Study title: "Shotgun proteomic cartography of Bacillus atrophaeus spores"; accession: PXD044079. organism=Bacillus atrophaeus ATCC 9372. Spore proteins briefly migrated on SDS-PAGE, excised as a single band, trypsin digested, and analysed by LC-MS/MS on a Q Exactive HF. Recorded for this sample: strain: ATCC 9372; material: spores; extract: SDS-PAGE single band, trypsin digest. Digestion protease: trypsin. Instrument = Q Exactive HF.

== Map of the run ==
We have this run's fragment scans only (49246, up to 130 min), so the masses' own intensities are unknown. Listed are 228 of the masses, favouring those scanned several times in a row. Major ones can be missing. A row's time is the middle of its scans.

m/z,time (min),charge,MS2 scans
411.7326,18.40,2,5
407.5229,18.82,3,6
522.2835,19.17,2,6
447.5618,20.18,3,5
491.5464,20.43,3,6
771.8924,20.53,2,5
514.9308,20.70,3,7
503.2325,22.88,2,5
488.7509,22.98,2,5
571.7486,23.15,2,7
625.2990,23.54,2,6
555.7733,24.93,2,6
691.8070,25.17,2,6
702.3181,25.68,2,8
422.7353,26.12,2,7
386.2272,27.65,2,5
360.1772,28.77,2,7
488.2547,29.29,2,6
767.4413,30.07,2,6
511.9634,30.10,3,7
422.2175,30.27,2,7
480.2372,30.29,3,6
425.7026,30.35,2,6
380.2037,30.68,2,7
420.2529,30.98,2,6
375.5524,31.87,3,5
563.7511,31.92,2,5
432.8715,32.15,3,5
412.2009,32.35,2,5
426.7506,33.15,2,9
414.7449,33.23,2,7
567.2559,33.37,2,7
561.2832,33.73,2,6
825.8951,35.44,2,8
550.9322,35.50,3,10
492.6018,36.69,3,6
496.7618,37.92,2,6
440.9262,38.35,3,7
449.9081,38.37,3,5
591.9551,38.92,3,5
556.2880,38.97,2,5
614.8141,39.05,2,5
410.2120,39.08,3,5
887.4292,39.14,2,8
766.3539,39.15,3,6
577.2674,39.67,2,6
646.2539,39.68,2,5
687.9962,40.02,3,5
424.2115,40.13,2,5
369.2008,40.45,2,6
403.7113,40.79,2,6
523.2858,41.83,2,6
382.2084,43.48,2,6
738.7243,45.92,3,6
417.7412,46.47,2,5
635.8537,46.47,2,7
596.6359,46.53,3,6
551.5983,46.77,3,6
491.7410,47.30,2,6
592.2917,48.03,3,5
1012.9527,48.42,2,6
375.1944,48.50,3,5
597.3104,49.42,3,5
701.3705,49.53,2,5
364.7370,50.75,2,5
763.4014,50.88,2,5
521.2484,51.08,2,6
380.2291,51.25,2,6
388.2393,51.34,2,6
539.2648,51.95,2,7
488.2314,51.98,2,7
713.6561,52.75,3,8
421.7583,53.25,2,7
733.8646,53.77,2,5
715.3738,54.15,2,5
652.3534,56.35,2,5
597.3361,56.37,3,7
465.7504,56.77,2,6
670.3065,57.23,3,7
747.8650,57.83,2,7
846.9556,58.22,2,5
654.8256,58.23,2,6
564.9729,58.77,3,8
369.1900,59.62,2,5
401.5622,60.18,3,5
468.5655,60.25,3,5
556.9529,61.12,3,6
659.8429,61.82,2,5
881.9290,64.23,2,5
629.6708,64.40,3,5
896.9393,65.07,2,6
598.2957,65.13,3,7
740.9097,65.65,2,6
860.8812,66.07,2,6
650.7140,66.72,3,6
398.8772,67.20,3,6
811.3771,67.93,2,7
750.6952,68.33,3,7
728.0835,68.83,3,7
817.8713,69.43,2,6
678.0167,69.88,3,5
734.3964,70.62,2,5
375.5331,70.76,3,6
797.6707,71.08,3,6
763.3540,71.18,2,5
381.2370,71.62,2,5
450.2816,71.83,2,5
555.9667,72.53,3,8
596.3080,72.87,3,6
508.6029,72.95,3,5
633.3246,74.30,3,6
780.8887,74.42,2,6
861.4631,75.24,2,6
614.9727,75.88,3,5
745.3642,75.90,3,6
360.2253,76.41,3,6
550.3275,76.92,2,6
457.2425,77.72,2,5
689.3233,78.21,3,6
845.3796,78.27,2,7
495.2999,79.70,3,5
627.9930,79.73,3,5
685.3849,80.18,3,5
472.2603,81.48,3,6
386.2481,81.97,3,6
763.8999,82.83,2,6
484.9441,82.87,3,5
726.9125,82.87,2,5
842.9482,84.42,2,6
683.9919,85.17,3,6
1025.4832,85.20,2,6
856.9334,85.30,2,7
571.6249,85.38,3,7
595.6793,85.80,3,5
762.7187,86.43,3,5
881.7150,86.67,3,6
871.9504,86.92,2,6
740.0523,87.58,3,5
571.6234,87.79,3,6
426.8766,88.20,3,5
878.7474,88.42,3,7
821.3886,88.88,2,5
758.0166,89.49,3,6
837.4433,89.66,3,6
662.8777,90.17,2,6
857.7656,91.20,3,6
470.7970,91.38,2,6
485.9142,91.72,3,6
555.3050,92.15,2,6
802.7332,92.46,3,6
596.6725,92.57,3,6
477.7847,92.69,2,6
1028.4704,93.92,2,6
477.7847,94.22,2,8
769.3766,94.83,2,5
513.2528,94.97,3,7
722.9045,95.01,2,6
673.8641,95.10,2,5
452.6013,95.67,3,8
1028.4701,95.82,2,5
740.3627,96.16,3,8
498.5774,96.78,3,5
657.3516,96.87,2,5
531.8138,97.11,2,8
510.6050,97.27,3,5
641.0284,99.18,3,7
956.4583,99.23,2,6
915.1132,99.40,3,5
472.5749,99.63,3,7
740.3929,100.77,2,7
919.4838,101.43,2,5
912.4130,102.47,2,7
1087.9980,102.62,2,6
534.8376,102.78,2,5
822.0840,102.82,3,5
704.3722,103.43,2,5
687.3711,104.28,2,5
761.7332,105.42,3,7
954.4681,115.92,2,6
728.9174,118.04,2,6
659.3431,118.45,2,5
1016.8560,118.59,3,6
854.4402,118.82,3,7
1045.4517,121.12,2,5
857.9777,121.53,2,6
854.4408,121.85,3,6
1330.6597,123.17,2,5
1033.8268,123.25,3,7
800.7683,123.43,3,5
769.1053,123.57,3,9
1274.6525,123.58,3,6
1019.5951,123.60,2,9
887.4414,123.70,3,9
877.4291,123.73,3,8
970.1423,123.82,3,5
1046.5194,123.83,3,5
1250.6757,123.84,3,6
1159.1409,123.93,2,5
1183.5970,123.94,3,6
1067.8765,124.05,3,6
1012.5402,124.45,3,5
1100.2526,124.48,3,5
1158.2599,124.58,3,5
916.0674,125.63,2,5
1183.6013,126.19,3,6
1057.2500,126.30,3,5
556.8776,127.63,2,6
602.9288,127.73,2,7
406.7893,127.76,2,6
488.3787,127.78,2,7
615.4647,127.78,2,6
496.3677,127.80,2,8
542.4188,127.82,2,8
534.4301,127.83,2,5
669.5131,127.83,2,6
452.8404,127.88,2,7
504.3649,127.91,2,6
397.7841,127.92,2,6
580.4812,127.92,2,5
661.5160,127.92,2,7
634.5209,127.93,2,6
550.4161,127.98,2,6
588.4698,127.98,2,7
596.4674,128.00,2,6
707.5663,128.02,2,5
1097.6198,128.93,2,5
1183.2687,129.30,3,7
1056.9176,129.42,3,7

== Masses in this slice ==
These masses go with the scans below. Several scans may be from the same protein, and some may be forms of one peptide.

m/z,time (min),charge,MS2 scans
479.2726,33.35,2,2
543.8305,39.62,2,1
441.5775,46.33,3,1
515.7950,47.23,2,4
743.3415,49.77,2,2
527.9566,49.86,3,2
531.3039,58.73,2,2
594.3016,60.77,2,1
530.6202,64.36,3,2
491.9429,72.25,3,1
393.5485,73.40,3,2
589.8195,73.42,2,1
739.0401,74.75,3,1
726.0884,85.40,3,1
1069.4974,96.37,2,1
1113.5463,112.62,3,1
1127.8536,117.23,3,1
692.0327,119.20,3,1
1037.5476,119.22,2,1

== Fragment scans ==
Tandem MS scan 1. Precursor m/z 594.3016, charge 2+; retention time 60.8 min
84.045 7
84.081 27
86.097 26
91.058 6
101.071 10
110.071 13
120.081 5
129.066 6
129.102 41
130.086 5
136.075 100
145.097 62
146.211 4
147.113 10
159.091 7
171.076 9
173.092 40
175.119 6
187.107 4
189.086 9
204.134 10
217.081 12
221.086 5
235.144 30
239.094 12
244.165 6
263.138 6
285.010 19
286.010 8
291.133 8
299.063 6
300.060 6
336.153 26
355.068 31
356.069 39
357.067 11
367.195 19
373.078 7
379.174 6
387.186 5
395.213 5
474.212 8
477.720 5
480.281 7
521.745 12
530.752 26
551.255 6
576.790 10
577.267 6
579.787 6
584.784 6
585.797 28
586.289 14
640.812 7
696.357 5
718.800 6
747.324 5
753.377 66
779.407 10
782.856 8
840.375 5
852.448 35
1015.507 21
ID: TAYVGSELYGK [very strong]
Source protein: D-3-phosphoglycerate dehydrogenase (BATR1942_09415, A0ABM5LY76)
Assignments:
  136.075 imm(Y)
  753.377 y(7)
  145.097 a(2)
  129.102 y(1)-H2O
  173.092 b(2)
  852.448 y(8)
  235.144 internal YV-CO
  84.081 imm(K-NH3)
  336.153 b(3)
  86.097 imm(L/I)
  1015.507 y(9)
  367.195 y(3)
  217.081 internal SE
  204.134 y(2)
  147.113 y(1)
  189.086 internal SE-CO
  480.281 y(4)
  84.045 imm(E-H2O)
  263.138 internal YV
  696.357 y(6)
  387.186 internal GSEL
  130.086 y(1)-NH3
  187.107 y(2)-NH3

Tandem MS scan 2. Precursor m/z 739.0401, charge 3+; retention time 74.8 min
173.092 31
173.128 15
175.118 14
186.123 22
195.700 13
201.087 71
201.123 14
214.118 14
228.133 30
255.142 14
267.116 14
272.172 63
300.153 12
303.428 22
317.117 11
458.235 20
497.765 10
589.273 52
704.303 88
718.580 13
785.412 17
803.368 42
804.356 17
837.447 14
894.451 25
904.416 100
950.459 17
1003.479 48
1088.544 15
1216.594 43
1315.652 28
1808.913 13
ID: AEVQTADGKVNVVTVDMGEPR [very strong]
Source protein: Diaminopimelate epimerase (dapF, A0ABM5M0M9)
Assignments:
  904.416 y(8)
  704.303 y(6)
  201.087 b(2)
  272.172 y(2)
  589.273 y(5)
  1003.479 y(9)
  1216.594 y(11)
  803.368 y(7)
  173.092 a(2)
  228.133 internal VQ
  1315.652 y(12)
  894.451 y(17)^2+
  186.123 internal GK
  458.235 y(4)
  173.128 internal VT-CO
  201.123 internal VT
  175.118 y(1)
  214.118 internal VN
  255.142 y(2)-NH3
  300.153 b(3)

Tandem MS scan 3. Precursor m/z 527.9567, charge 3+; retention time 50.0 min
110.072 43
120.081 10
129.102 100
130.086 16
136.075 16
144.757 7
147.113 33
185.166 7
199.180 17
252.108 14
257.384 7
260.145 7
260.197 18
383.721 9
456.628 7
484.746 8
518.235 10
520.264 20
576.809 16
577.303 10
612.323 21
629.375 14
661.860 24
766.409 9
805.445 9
ID: MKVAIASDHGGVQIR [very strong]
Source protein: Ribose-5-phosphate isomerase B (BATR1942_16420, A0ABM5M268)
Assignments:
  110.072 imm(H)
  661.860 y(13)^2+
  612.323 y(12)^2+
  520.264 y(10)^2+
  576.809 y(11)^2+
  252.108 internal HGG
  629.375 y(6)
  383.721 y(7)^2+
  484.746 y(9)^2+
  260.145 b(2)

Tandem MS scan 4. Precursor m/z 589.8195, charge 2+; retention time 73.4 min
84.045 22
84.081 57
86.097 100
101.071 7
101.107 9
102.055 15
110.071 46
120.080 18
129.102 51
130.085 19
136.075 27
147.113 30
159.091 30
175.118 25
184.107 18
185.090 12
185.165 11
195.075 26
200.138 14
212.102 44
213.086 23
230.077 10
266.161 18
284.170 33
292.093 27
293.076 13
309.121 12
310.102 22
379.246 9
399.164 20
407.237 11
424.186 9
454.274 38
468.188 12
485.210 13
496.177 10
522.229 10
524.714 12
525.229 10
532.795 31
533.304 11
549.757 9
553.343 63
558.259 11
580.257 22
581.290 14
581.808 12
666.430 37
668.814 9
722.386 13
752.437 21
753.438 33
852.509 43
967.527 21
ID: NPDWIVGLHK [very strong]
Source protein: Heptaprenylglyceryl phosphate synthase (pcrB, A0ABM5LTN7)
Assignments:
  86.097 imm(L/I)
  553.343 y(5)
  84.081 imm(K-NH3)
  129.102 y(1)-H2O
  110.071 imm(H)
  212.102 b(2)
  852.509 y(7)
  454.274 y(4)
  666.430 y(6)
  284.170 y(2)
  532.795 y(9)^2+
  147.113 y(1)
  159.091 imm(W)
  195.075 b(2)-NH3
  213.086 internal PD
  310.102 b(3)-NH3
  967.527 y(8)
  399.164 internal PDW
  130.085 y(1)-NH3
  266.161 y(2)-H2O
  184.107 a(2)
  309.121 b(3)-H2O
  185.090 internal PD-CO
  407.237 internal VGLH
  496.177 b(4)-NH3
  101.107 imm(K)
  379.246 y(3)-H2O

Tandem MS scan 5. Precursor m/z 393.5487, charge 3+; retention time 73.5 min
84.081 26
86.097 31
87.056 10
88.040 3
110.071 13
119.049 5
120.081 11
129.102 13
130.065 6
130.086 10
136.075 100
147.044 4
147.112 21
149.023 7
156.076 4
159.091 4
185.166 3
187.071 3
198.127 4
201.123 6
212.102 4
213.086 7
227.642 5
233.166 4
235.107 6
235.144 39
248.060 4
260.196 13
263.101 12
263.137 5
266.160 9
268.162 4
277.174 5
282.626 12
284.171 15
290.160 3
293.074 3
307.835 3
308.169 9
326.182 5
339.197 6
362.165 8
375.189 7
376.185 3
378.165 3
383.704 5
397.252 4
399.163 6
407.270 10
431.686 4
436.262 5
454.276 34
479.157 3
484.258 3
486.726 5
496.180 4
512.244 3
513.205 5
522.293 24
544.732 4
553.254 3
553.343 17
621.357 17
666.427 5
Same neutral mass as scan 4, at another charge and at about the same time. The peaks in common include scan 4's b(2), y(1), y(2), y(4), y(5) and y(6).
ID: NPDWIVGLHK [very strong]
Source protein: Heptaprenylglyceryl phosphate synthase (pcrB, A0ABM5LTN7)
Assignments:
  454.276 y(4)
  86.097 imm(L/I)
  84.081 imm(K-NH3)
  147.112 y(1)
  553.343 y(5)
  284.171 y(2)
  129.102 y(1)-H2O
  110.071 imm(H)
  87.056 a(1)
  130.086 y(1)-NH3
  308.169 internal GLH
  266.160 y(2)-H2O
  399.163 internal PDW
  666.427 y(6)
  513.205 b(4)
  227.642 y(4)^2+
  436.262 y(4)-H2O
  277.174 y(5)^2+
  496.180 b(4)-NH3
  159.091 imm(W)
  397.252 y(3)
  212.102 b(2)
  88.040 imm(D)
  512.244 internal PDWI

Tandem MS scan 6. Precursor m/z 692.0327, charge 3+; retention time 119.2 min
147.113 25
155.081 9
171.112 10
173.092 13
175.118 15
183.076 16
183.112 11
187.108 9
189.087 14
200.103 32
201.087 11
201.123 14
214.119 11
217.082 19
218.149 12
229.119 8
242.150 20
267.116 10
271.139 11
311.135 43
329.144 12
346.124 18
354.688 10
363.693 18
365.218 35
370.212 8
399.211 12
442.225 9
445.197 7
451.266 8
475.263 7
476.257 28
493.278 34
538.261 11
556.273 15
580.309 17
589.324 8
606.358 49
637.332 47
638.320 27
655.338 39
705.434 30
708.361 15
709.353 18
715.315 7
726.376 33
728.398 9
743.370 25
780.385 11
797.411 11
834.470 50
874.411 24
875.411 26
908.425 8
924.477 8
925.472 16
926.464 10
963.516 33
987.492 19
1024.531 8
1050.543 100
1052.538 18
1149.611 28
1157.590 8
ID: EAQLNVAAQVSEEVLQFAK [very strong]
Source protein: D-3-phosphoglycerate dehydrogenase (BATR1942_09415, A0ABM5LY76)
Assignments:
  1050.543 y(9)
  834.470 y(7)
  606.358 y(5)
  637.332 b(6)-H2O
  311.135 b(3)-H2O
  655.338 b(6)
  365.218 y(3)
  493.278 y(4)
  726.376 b(7)
  963.516 y(8)
  200.103 internal AQ
  705.434 y(6)
  1149.611 y(10)
  638.320 b(6)-NH3
  147.113 y(1)
  242.150 internal QL
  217.082 internal SE
  346.124 internal SEE
  709.353 b(7)-NH3
  925.472 b(9)
  183.076 b(2)-H2O
  708.361 b(7)-H2O
  556.273 b(5)
  189.087 internal SE-CO
  201.123 y(2)-NH3
  173.092 a(2)
  329.144 b(3)
  218.149 y(2)
  183.112 y(3)^2+
  538.261 b(5)-H2O
  214.119 internal NV
  780.385 b(8)-NH3
  271.139 internal AAQ
  201.087 b(2)
  797.411 b(8)
  171.112 internal VA
  442.225 b(4)
  187.108 internal VS
  229.119 internal EV
  1024.531 b(10)
  589.324 y(5)-NH3
  475.263 y(4)-H2O

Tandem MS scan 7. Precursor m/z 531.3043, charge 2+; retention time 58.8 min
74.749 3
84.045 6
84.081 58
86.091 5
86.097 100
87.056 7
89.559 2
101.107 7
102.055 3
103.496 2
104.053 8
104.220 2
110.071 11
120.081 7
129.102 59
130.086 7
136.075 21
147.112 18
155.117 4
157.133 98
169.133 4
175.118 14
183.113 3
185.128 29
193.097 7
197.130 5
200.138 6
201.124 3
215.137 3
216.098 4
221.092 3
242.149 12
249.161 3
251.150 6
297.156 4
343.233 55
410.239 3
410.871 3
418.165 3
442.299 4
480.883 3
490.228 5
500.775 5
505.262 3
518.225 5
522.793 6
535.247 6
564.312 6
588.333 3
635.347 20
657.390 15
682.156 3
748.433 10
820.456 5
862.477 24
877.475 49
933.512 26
ID: ALGYTNVPVK [very strong]
Source protein: Large ribosomal subunit protein bL9 (rplI, A0ABM5M3A5)
Assignments:
  86.097 imm(L/I)
  157.133 a(2)
  129.102 y(1)-H2O
  84.081 imm(K-NH3)
  343.233 y(3)
  877.475 y(8)
  185.128 b(2)
  136.075 imm(Y)
  147.112 y(1)
  657.390 y(6)
  242.149 b(3)
  130.086 y(1)-NH3
  101.107 imm(K)
  87.056 imm(N)
  193.097 internal GY-CO
  522.793 precursor-NH3^2+
  197.130 internal VP
  820.456 y(7)
  442.299 y(4)
  169.133 internal VP-CO
  216.098 internal TN
  410.239 internal NVPV
  221.092 internal GY

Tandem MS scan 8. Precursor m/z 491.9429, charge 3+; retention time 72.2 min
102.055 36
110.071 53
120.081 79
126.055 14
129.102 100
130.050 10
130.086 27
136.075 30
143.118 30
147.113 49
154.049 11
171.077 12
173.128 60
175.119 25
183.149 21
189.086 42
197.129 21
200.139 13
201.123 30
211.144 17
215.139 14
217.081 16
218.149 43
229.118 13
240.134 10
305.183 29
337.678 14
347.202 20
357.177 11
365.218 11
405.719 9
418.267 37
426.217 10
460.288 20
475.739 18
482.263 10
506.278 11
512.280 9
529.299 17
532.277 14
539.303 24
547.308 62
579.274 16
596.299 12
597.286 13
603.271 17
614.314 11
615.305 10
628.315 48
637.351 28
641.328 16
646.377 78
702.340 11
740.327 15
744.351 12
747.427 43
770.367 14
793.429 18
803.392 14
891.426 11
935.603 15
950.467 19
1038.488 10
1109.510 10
ID: EKLENLTVELSAK [very strong]
Source protein: Large ribosomal subunit protein bL9 (rplI, A0ABM5M3A5)
Assignments:
  129.102 y(1)-H2O
  646.377 y(6)
  547.308 y(5)
  147.113 y(1)
  218.149 y(2)
  747.427 y(7)
  418.267 y(4)
  102.055 a(1)
  201.123 y(2)-NH3
  305.183 y(3)
  130.086 y(1)-NH3
  529.299 y(5)-H2O
  200.139 y(2)-H2O
  597.286 b(5)-NH3
  596.299 b(5)-H2O
  357.177 internal LEN
  614.314 b(5)
  240.134 b(2)-H2O
  482.263 b(4)-H2O
  405.719 b(7)-H2O^2+
Probable co-eluting peptide: SETREVEEFFAK [z=3] - b(2) 217.081, y(3) 365.218, b(5) 603.271, y(5) 641.328, b(6) 702.340, y(6) 770.367

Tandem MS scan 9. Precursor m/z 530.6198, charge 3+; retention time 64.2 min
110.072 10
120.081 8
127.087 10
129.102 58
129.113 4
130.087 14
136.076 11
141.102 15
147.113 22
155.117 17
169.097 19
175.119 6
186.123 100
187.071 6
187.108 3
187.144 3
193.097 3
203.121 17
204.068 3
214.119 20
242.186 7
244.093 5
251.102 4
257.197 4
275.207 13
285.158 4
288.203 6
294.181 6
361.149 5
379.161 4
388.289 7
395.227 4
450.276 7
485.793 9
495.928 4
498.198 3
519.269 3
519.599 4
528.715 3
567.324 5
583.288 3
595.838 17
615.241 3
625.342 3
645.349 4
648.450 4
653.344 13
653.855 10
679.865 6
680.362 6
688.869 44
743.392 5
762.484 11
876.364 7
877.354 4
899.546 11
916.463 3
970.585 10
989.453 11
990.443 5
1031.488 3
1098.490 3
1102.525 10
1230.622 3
ID: NVADGYAHNFLLKK [very strong]
Source protein: Large ribosomal subunit protein bL9 (rplI, A0ABM5M3A5)
Assignments:
  186.123 a(2)
  129.102 y(1)-H2O
  688.869 y(12)^2+
  147.113 y(1)
  214.119 b(2)
  595.838 y(10)^2+
  130.087 y(1)-NH3
  653.344 y(11)^2+
  275.207 y(2)
  136.076 imm(Y)
  899.546 y(7)
  762.484 y(6)
  970.585 y(8)
  110.072 imm(H)
  485.793 y(8)^2+
  120.081 imm(F)
  450.276 y(7)^2+
  388.289 y(3)
  242.186 internal LK
  680.362 y(12)-NH3^2+
  187.071 internal AD
  679.865 y(12)-H2O^2+
  244.093 internal ADG
  567.324 y(9)^2+
  285.158 b(3)
  648.450 y(5)
  257.197 y(2)-H2O

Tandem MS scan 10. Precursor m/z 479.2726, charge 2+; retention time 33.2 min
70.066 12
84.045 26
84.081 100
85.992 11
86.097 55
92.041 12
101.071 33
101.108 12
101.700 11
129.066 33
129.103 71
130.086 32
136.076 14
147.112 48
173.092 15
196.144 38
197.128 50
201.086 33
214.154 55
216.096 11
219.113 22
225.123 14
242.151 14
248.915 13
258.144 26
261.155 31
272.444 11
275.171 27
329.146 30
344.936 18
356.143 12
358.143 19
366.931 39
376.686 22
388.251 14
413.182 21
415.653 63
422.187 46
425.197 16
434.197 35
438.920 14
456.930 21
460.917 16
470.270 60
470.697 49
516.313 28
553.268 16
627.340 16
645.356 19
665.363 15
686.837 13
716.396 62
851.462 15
ID: QIAEQLQK [very strong]
Source protein: Large ribosomal subunit protein bL9 (rplI, A0ABM5M3A5)
Assignments:
  84.081 imm(K-NH3)
  129.103 y(1)-H2O
  716.396 y(6)
  470.270 precursor-H2O^2+
  86.097 imm(L/I)
  214.154 a(2)
  147.112 y(1)
  101.071 a(1)
  130.086 y(1)-NH3
  329.146 internal AEQ
  516.313 y(4)
  275.171 y(2)
  258.144 y(2)-NH3
  84.045 imm(E-H2O)
  645.356 y(5)
  627.340 y(5)-H2O
  665.363 b(6)-H2O
  242.151 b(2)
  225.123 b(2)-NH3
  388.251 y(3)
  101.108 imm(K)

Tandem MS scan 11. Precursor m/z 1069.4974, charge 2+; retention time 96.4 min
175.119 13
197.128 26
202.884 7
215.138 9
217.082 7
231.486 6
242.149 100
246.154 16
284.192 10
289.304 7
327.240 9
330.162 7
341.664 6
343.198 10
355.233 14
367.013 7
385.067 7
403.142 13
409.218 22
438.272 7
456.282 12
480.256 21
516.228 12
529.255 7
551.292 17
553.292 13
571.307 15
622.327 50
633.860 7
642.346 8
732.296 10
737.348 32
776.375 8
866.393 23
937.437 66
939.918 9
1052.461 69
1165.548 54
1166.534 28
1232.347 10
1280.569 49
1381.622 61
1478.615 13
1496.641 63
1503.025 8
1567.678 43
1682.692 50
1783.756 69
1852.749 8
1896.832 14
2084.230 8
ID: AAVLTDADTDLDAEDAAAYAR [very strong]
Source protein: Heptaprenylglyceryl phosphate synthase (pcrB, A0ABM5LTN7)
Assignments:
  242.149 b(3)
  1783.756 y(17)
  1052.461 y(10)
  937.437 y(9)
  1496.641 y(14)
  1381.622 y(13)
  1165.548 y(11)
  1682.692 y(16)
  622.327 y(6)
  1280.569 y(12)
  1567.678 y(15)
  737.348 y(7)
  197.128 internal LT-H2O
  866.393 y(8)
  409.218 y(3)
  480.256 y(4)
  551.292 y(5)
  246.154 y(2)
  571.307 b(6)
  355.233 b(4)
  1896.832 y(18)
  1478.615 y(14)-H2O
  403.142 internal TDAD
  175.119 y(1)
  553.292 b(6)-H2O
  456.282 b(5)
  215.138 internal LT
  327.240 a(4)
  939.918 y(18)-H2O^2+
  642.346 b(7)
  438.272 b(5)-H2O
  330.162 internal LTD
  217.082 internal TD

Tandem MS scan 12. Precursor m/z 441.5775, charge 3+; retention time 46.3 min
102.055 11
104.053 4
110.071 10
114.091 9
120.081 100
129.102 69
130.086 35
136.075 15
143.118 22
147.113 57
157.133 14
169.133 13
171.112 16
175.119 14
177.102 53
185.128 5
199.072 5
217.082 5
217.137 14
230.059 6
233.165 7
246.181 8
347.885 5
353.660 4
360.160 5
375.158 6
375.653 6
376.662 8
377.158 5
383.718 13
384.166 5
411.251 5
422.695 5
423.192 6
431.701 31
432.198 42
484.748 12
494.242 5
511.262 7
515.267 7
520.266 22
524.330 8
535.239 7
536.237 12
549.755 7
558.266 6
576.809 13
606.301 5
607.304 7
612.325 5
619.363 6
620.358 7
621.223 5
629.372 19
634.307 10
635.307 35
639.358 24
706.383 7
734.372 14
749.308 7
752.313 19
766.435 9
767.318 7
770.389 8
Relative to scan 3, this peptide measures about 259.14 Da lighter. Shared peaks include that scan's y(6), y(7)^2+, y(9)^2+, y(10)^2+, y(11)^2+ and y(12)^2+.
ID: VAIASDHGGVQIR [very strong]
Source protein: Ribose-5-phosphate isomerase B (BATR1942_16420, A0ABM5M268)
Assignments:
  520.266 y(10)^2+
  143.118 a(2)
  629.372 y(6)
  171.112 b(2)
  175.119 y(1)
  383.718 y(7)^2+
  576.809 y(11)^2+
  484.748 y(9)^2+
  110.071 imm(H)
  766.435 y(7)
  511.262 y(10)-H2O^2+
  612.325 y(12)^2+

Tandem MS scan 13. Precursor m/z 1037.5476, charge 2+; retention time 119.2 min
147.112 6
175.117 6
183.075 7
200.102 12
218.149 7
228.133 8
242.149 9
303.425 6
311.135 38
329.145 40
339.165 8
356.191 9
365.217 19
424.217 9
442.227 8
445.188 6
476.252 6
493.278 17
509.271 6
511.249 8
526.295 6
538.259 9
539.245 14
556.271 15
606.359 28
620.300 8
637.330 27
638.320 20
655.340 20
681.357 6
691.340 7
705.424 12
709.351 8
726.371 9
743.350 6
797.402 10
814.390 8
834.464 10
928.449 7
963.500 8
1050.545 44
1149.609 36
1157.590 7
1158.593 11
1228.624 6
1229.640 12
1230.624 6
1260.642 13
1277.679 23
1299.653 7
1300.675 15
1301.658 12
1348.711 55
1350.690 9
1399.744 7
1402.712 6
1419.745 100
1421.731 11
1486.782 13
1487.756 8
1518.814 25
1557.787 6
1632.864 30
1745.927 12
Same neutral mass as scan 6, in a different charge state and at about the same time. Recurring here: that scan's y(3), y(4), y(5), y(6), y(7), y(8), y(9) and y(10).
ID: EAQLNVAAQVSEEVLQFAK [very strong]
Source protein: D-3-phosphoglycerate dehydrogenase (BATR1942_09415, A0ABM5LY76)
Assignments:
  1419.745 y(13)
  1348.711 y(12)
  1050.545 y(9)
  329.145 b(3)
  311.135 b(3)-H2O
  1149.609 y(10)
  1632.864 y(15)
  606.359 y(5)
  637.330 b(6)-H2O
  1518.814 y(14)
  1277.679 y(11)
  638.320 b(6)-NH3
  655.340 b(6)
  365.217 y(3)
  493.278 y(4)
  556.271 b(5)
  539.245 b(5)-NH3
  1260.642 y(11)-NH3
  200.102 internal AQ
  705.424 y(6)
  1745.927 y(16)
  797.402 b(8)
  834.464 y(7)
  356.191 internal QLN
  538.259 b(5)-H2O
  726.371 b(7)
  424.217 b(4)-H2O
  242.149 internal QL
  228.133 internal LN
  442.227 b(4)
  709.351 b(7)-NH3
  963.500 y(8)
  218.149 y(2)
  183.075 b(2)-H2O
  445.188 internal VSEE
  147.112 y(1)
  1402.712 y(13)-NH3
  476.252 y(4)-NH3

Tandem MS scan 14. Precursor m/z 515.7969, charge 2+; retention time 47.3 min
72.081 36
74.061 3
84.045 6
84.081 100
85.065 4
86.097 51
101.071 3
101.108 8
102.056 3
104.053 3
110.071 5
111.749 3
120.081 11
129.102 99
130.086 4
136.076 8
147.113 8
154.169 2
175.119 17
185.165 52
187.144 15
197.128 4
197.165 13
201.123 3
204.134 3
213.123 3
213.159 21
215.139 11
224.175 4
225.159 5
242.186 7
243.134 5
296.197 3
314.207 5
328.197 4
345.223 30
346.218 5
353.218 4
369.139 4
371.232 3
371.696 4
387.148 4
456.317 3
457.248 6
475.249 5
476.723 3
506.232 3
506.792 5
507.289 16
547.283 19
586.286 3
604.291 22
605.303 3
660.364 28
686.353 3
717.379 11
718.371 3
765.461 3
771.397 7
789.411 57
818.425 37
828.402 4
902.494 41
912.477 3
ID: KLELSDGIR [very strong]
Source protein: Large ribosomal subunit protein bL9 (rplI, A0ABM5M3A5)
Assignments:
  84.081 imm(K-NH3)
  789.411 y(7)
  86.097 imm(L/I)
  902.494 y(8)
  345.223 y(3)
  660.364 y(6)
  547.283 y(5)
  175.119 y(1)
  507.289 precursor-NH3^2+
  101.108 a(1)
  242.186 b(2)
  771.397 y(7)-H2O
  84.045 imm(E-H2O)
  225.159 b(2)-NH3
  506.792 precursor-H2O^2+
  224.175 b(2)-H2O
  328.197 y(3)-NH3
  353.218 b(3)-H2O
  371.232 b(3)
  102.056 imm(E)
Probable co-eluting peptide: VLTIEEQAK [z=2] - y(1) 147.113, b(2) 213.159, b(3) 314.207, y(4) 475.249, y(5) 604.291, y(6) 717.379, y(7) 818.425

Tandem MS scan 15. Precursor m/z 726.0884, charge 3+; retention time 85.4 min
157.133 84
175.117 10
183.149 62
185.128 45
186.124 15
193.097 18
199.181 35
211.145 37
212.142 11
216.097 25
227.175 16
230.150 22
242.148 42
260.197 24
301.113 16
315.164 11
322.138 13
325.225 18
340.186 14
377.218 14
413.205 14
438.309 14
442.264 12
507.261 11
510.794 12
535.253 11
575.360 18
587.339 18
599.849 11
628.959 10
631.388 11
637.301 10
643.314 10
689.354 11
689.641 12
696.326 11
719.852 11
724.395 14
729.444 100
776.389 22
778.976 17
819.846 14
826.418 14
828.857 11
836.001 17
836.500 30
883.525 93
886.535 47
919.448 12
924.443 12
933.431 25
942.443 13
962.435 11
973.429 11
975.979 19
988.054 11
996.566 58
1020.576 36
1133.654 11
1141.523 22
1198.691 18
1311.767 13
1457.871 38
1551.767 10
Relative to scan 7, the neutral mass is about 1114.65 Da heavier. Shared peaks include that scan's b(2) and b(3). Moved by the same mass: that scan's y(3) to 1457.871 (y(13) here).
ID: ALGYTNVPVKLHPEVQAVLK [very strong]
Source protein: Large ribosomal subunit protein bL9 (rplI, A0ABM5M3A5)
Assignments:
  729.444 y(13)^2+
  883.525 y(8)
  157.133 a(2)
  996.566 y(18)^2+
  886.535 y(16)^2+
  185.128 b(2)
  242.148 b(3)
  1457.871 y(13)
  1020.576 y(9)
  836.500 y(15)^2+ isotope
  216.097 internal TN
  260.197 y(2)
  325.225 internal PVK
  778.976 y(14)^2+
  836.001 y(15)^2+
  438.309 internal PVKL
  322.138 internal GYT
  442.264 y(8)^2+
  510.794 y(9)^2+
  988.054 y(18)-NH3^2+
  315.164 internal TNV
  1133.654 y(10)
  631.388 y(11)^2+

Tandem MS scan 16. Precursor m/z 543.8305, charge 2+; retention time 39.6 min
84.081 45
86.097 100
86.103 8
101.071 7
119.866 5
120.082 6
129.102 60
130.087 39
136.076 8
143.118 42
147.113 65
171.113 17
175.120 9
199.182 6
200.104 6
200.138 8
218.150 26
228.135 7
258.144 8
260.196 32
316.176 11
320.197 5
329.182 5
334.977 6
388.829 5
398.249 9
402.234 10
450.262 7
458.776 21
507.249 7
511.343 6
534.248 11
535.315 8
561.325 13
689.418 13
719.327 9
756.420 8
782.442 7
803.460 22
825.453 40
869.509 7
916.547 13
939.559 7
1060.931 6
ID: GLLNKETIAK [very strong]
Source protein: D-3-phosphoglycerate dehydrogenase (BATR1942_09415, A0ABM5LY76)
Assignments:
  86.097 imm(L/I)
  147.113 y(1)
  129.102 y(1)-H2O
  84.081 imm(K-NH3)
  143.118 a(2)
  130.087 y(1)-NH3
  218.150 y(2)
  803.460 y(7)
  458.776 y(8)^2+
  171.113 b(2)
  561.325 y(5)
  689.418 y(6)
  916.547 y(8)
  402.234 y(7)^2+
  200.138 y(2)-H2O
  756.420 b(7)
  535.315 precursor-NH3^2+
  258.144 internal KE
  450.262 y(8)-NH3^2+
  228.135 internal LN
  869.509 b(8)

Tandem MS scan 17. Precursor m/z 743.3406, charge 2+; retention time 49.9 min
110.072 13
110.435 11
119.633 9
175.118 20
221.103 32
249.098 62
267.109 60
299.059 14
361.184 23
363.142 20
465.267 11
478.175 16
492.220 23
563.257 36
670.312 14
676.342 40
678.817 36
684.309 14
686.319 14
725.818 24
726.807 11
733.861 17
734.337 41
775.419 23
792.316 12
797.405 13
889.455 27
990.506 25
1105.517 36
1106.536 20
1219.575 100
ID: EHNDTNVLAMGER [very strong]
Source protein: Ribose-5-phosphate isomerase B (BATR1942_16420, A0ABM5M268)
Assignments:
  1219.575 y(11)
  249.098 b(2)-H2O
  267.109 b(2)
  734.337 precursor-H2O^2+
  676.342 y(6)
  678.817 y(12)^2+
  1105.517 y(10)
  563.257 y(5)
  889.455 y(8)
  990.506 y(9)
  361.184 y(3)
  492.220 y(4)
  775.419 y(7)
  175.118 y(1)
  363.142 b(3)-H2O
  478.175 b(4)-H2O
  670.312 y(12)-NH3^2+
  110.072 imm(H)
  792.316 b(7)-H2O

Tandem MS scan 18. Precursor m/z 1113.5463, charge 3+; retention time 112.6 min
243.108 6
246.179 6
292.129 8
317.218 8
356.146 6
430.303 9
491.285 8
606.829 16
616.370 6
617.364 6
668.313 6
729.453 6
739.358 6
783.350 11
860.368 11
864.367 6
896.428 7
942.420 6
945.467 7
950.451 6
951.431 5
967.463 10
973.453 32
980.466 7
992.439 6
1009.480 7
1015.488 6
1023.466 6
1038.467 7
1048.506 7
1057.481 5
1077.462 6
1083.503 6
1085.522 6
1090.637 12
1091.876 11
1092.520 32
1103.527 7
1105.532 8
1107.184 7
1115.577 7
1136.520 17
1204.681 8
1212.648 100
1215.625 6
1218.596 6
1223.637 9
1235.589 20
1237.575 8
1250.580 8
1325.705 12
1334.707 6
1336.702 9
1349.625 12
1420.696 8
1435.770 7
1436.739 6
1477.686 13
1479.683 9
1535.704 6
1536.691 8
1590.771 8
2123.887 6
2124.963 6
ID: MHGLGNSYIYVNQFEEQLPEEQLADIAVK selected as M+3 [moderate]; MHGLGNSYIYVNQFEEQ(deam)LPEEQLADIAVK selected as M+2 [very weak]
The extra dalton could be deamidation or an isotope peak.
Source protein: Diaminopimelate epimerase (dapF, A0ABM5M0M9)
Assignments for the first candidate:
  1212.648 y(11)
  973.453 b(9)
  1235.589 b(11)
  1136.520 b(10)
  606.829 y(11)^2+
  1477.686 b(13)
  1349.625 b(12)
  860.368 b(8)
  430.303 y(4)
  1420.696 y(24)^2+
  317.218 y(3)
  1435.770 y(13)-H2O
  1115.577 y(10)
  1436.739 y(13)-NH3
  729.453 y(7)
  616.370 y(6)
  356.146 internal PEE
  243.108 internal NQ
  739.358 b(13)^2+
  246.179 y(2)

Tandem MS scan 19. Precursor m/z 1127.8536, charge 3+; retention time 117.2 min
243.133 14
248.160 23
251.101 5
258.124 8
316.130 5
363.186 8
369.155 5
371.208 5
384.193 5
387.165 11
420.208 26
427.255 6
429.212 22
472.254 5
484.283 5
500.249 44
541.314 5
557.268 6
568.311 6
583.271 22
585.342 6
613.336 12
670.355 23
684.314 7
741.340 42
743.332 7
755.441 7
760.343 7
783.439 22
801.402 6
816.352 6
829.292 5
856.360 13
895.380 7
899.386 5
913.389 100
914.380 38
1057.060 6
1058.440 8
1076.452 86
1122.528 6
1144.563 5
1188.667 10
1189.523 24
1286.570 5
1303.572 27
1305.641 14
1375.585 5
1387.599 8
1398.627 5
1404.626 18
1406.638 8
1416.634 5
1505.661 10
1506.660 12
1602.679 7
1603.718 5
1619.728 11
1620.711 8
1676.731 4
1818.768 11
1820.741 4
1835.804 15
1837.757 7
ID: not identified

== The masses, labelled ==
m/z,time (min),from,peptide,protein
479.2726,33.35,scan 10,QIAEQLQK,rplI
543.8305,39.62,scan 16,GLLNKETIAK,D-3-phosphoglycerate dehydrogenase (A0ABM5LY76)
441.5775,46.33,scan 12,VAIASDHGGVQIR,Ribose-5-phosphate isomerase B (A0ABM5M268)
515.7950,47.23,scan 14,KLELSDGIR,rplI
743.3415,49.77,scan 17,EHNDTNVLAMGER,Ribose-5-phosphate isomerase B (A0ABM5M268)
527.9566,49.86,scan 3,MKVAIASDHGGVQIR,Ribose-5-phosphate isomerase B (A0ABM5M268)
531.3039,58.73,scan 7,ALGYTNVPVK,rplI
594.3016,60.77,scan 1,TAYVGSELYGK,D-3-phosphoglycerate dehydrogenase (A0ABM5LY76)
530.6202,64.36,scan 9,NVADGYAHNFLLKK,rplI
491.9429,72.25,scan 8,EKLENLTVELSAK,rplI
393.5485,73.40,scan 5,NPDWIVGLHK,pcrB
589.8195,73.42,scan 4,NPDWIVGLHK,pcrB
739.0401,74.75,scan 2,AEVQTADGKVNVVTVDMGEPR,dapF
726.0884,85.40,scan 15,ALGYTNVPVKLHPEVQAVLK,rplI
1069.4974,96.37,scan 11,AAVLTDADTDLDAEDAAAYAR,pcrB
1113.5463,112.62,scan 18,MHGLGNSYIYVNQFEEQLPEEQLADIAVK selected as M+3 (uncertain),dapF
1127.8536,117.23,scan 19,unlabelled,-
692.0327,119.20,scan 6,EAQLNVAAQVSEEVLQFAK,D-3-phosphoglycerate dehydrogenase (A0ABM5LY76)
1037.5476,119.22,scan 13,EAQLNVAAQVSEEVLQFAK,D-3-phosphoglycerate dehydrogenase (A0ABM5LY76)

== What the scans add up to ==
- Scans 1, 6, 13 and 16: 3 peptides of D-3-phosphoglycerate dehydrogenase (BATR1942_09415, A0ABM5LY76). These scans cover residues 129-139, 208-217 and 283-301 of its 525 residues.
- Scans 2 and 18: 2 peptides of Diaminopimelate epimerase (dapF, A0ABM5M0M9). These scans cover residues 9-37 and 109-129 of its 284 residues.
- Scans 3, 12 and 17: 3 peptides of Ribose-5-phosphate isomerase B (BATR1942_16420, A0ABM5M268). These scans cover residues 1-15 and 98-110 of its 149 residues.
- Scans 4, 5 and 11: 2 peptides of Heptaprenylglyceryl phosphate synthase (pcrB, A0ABM5LTN7). These scans cover residues 89-98 and 127-147 of its 229 residues.
- Scans 7, 8, 9, 10, 14 and 15: 6 peptides of Large ribosomal subunit protein bL9 (rplI, A0ABM5M3A5). These scans cover residues 20-33, 70-82, 97-104 and 114-142 of its 149 residues.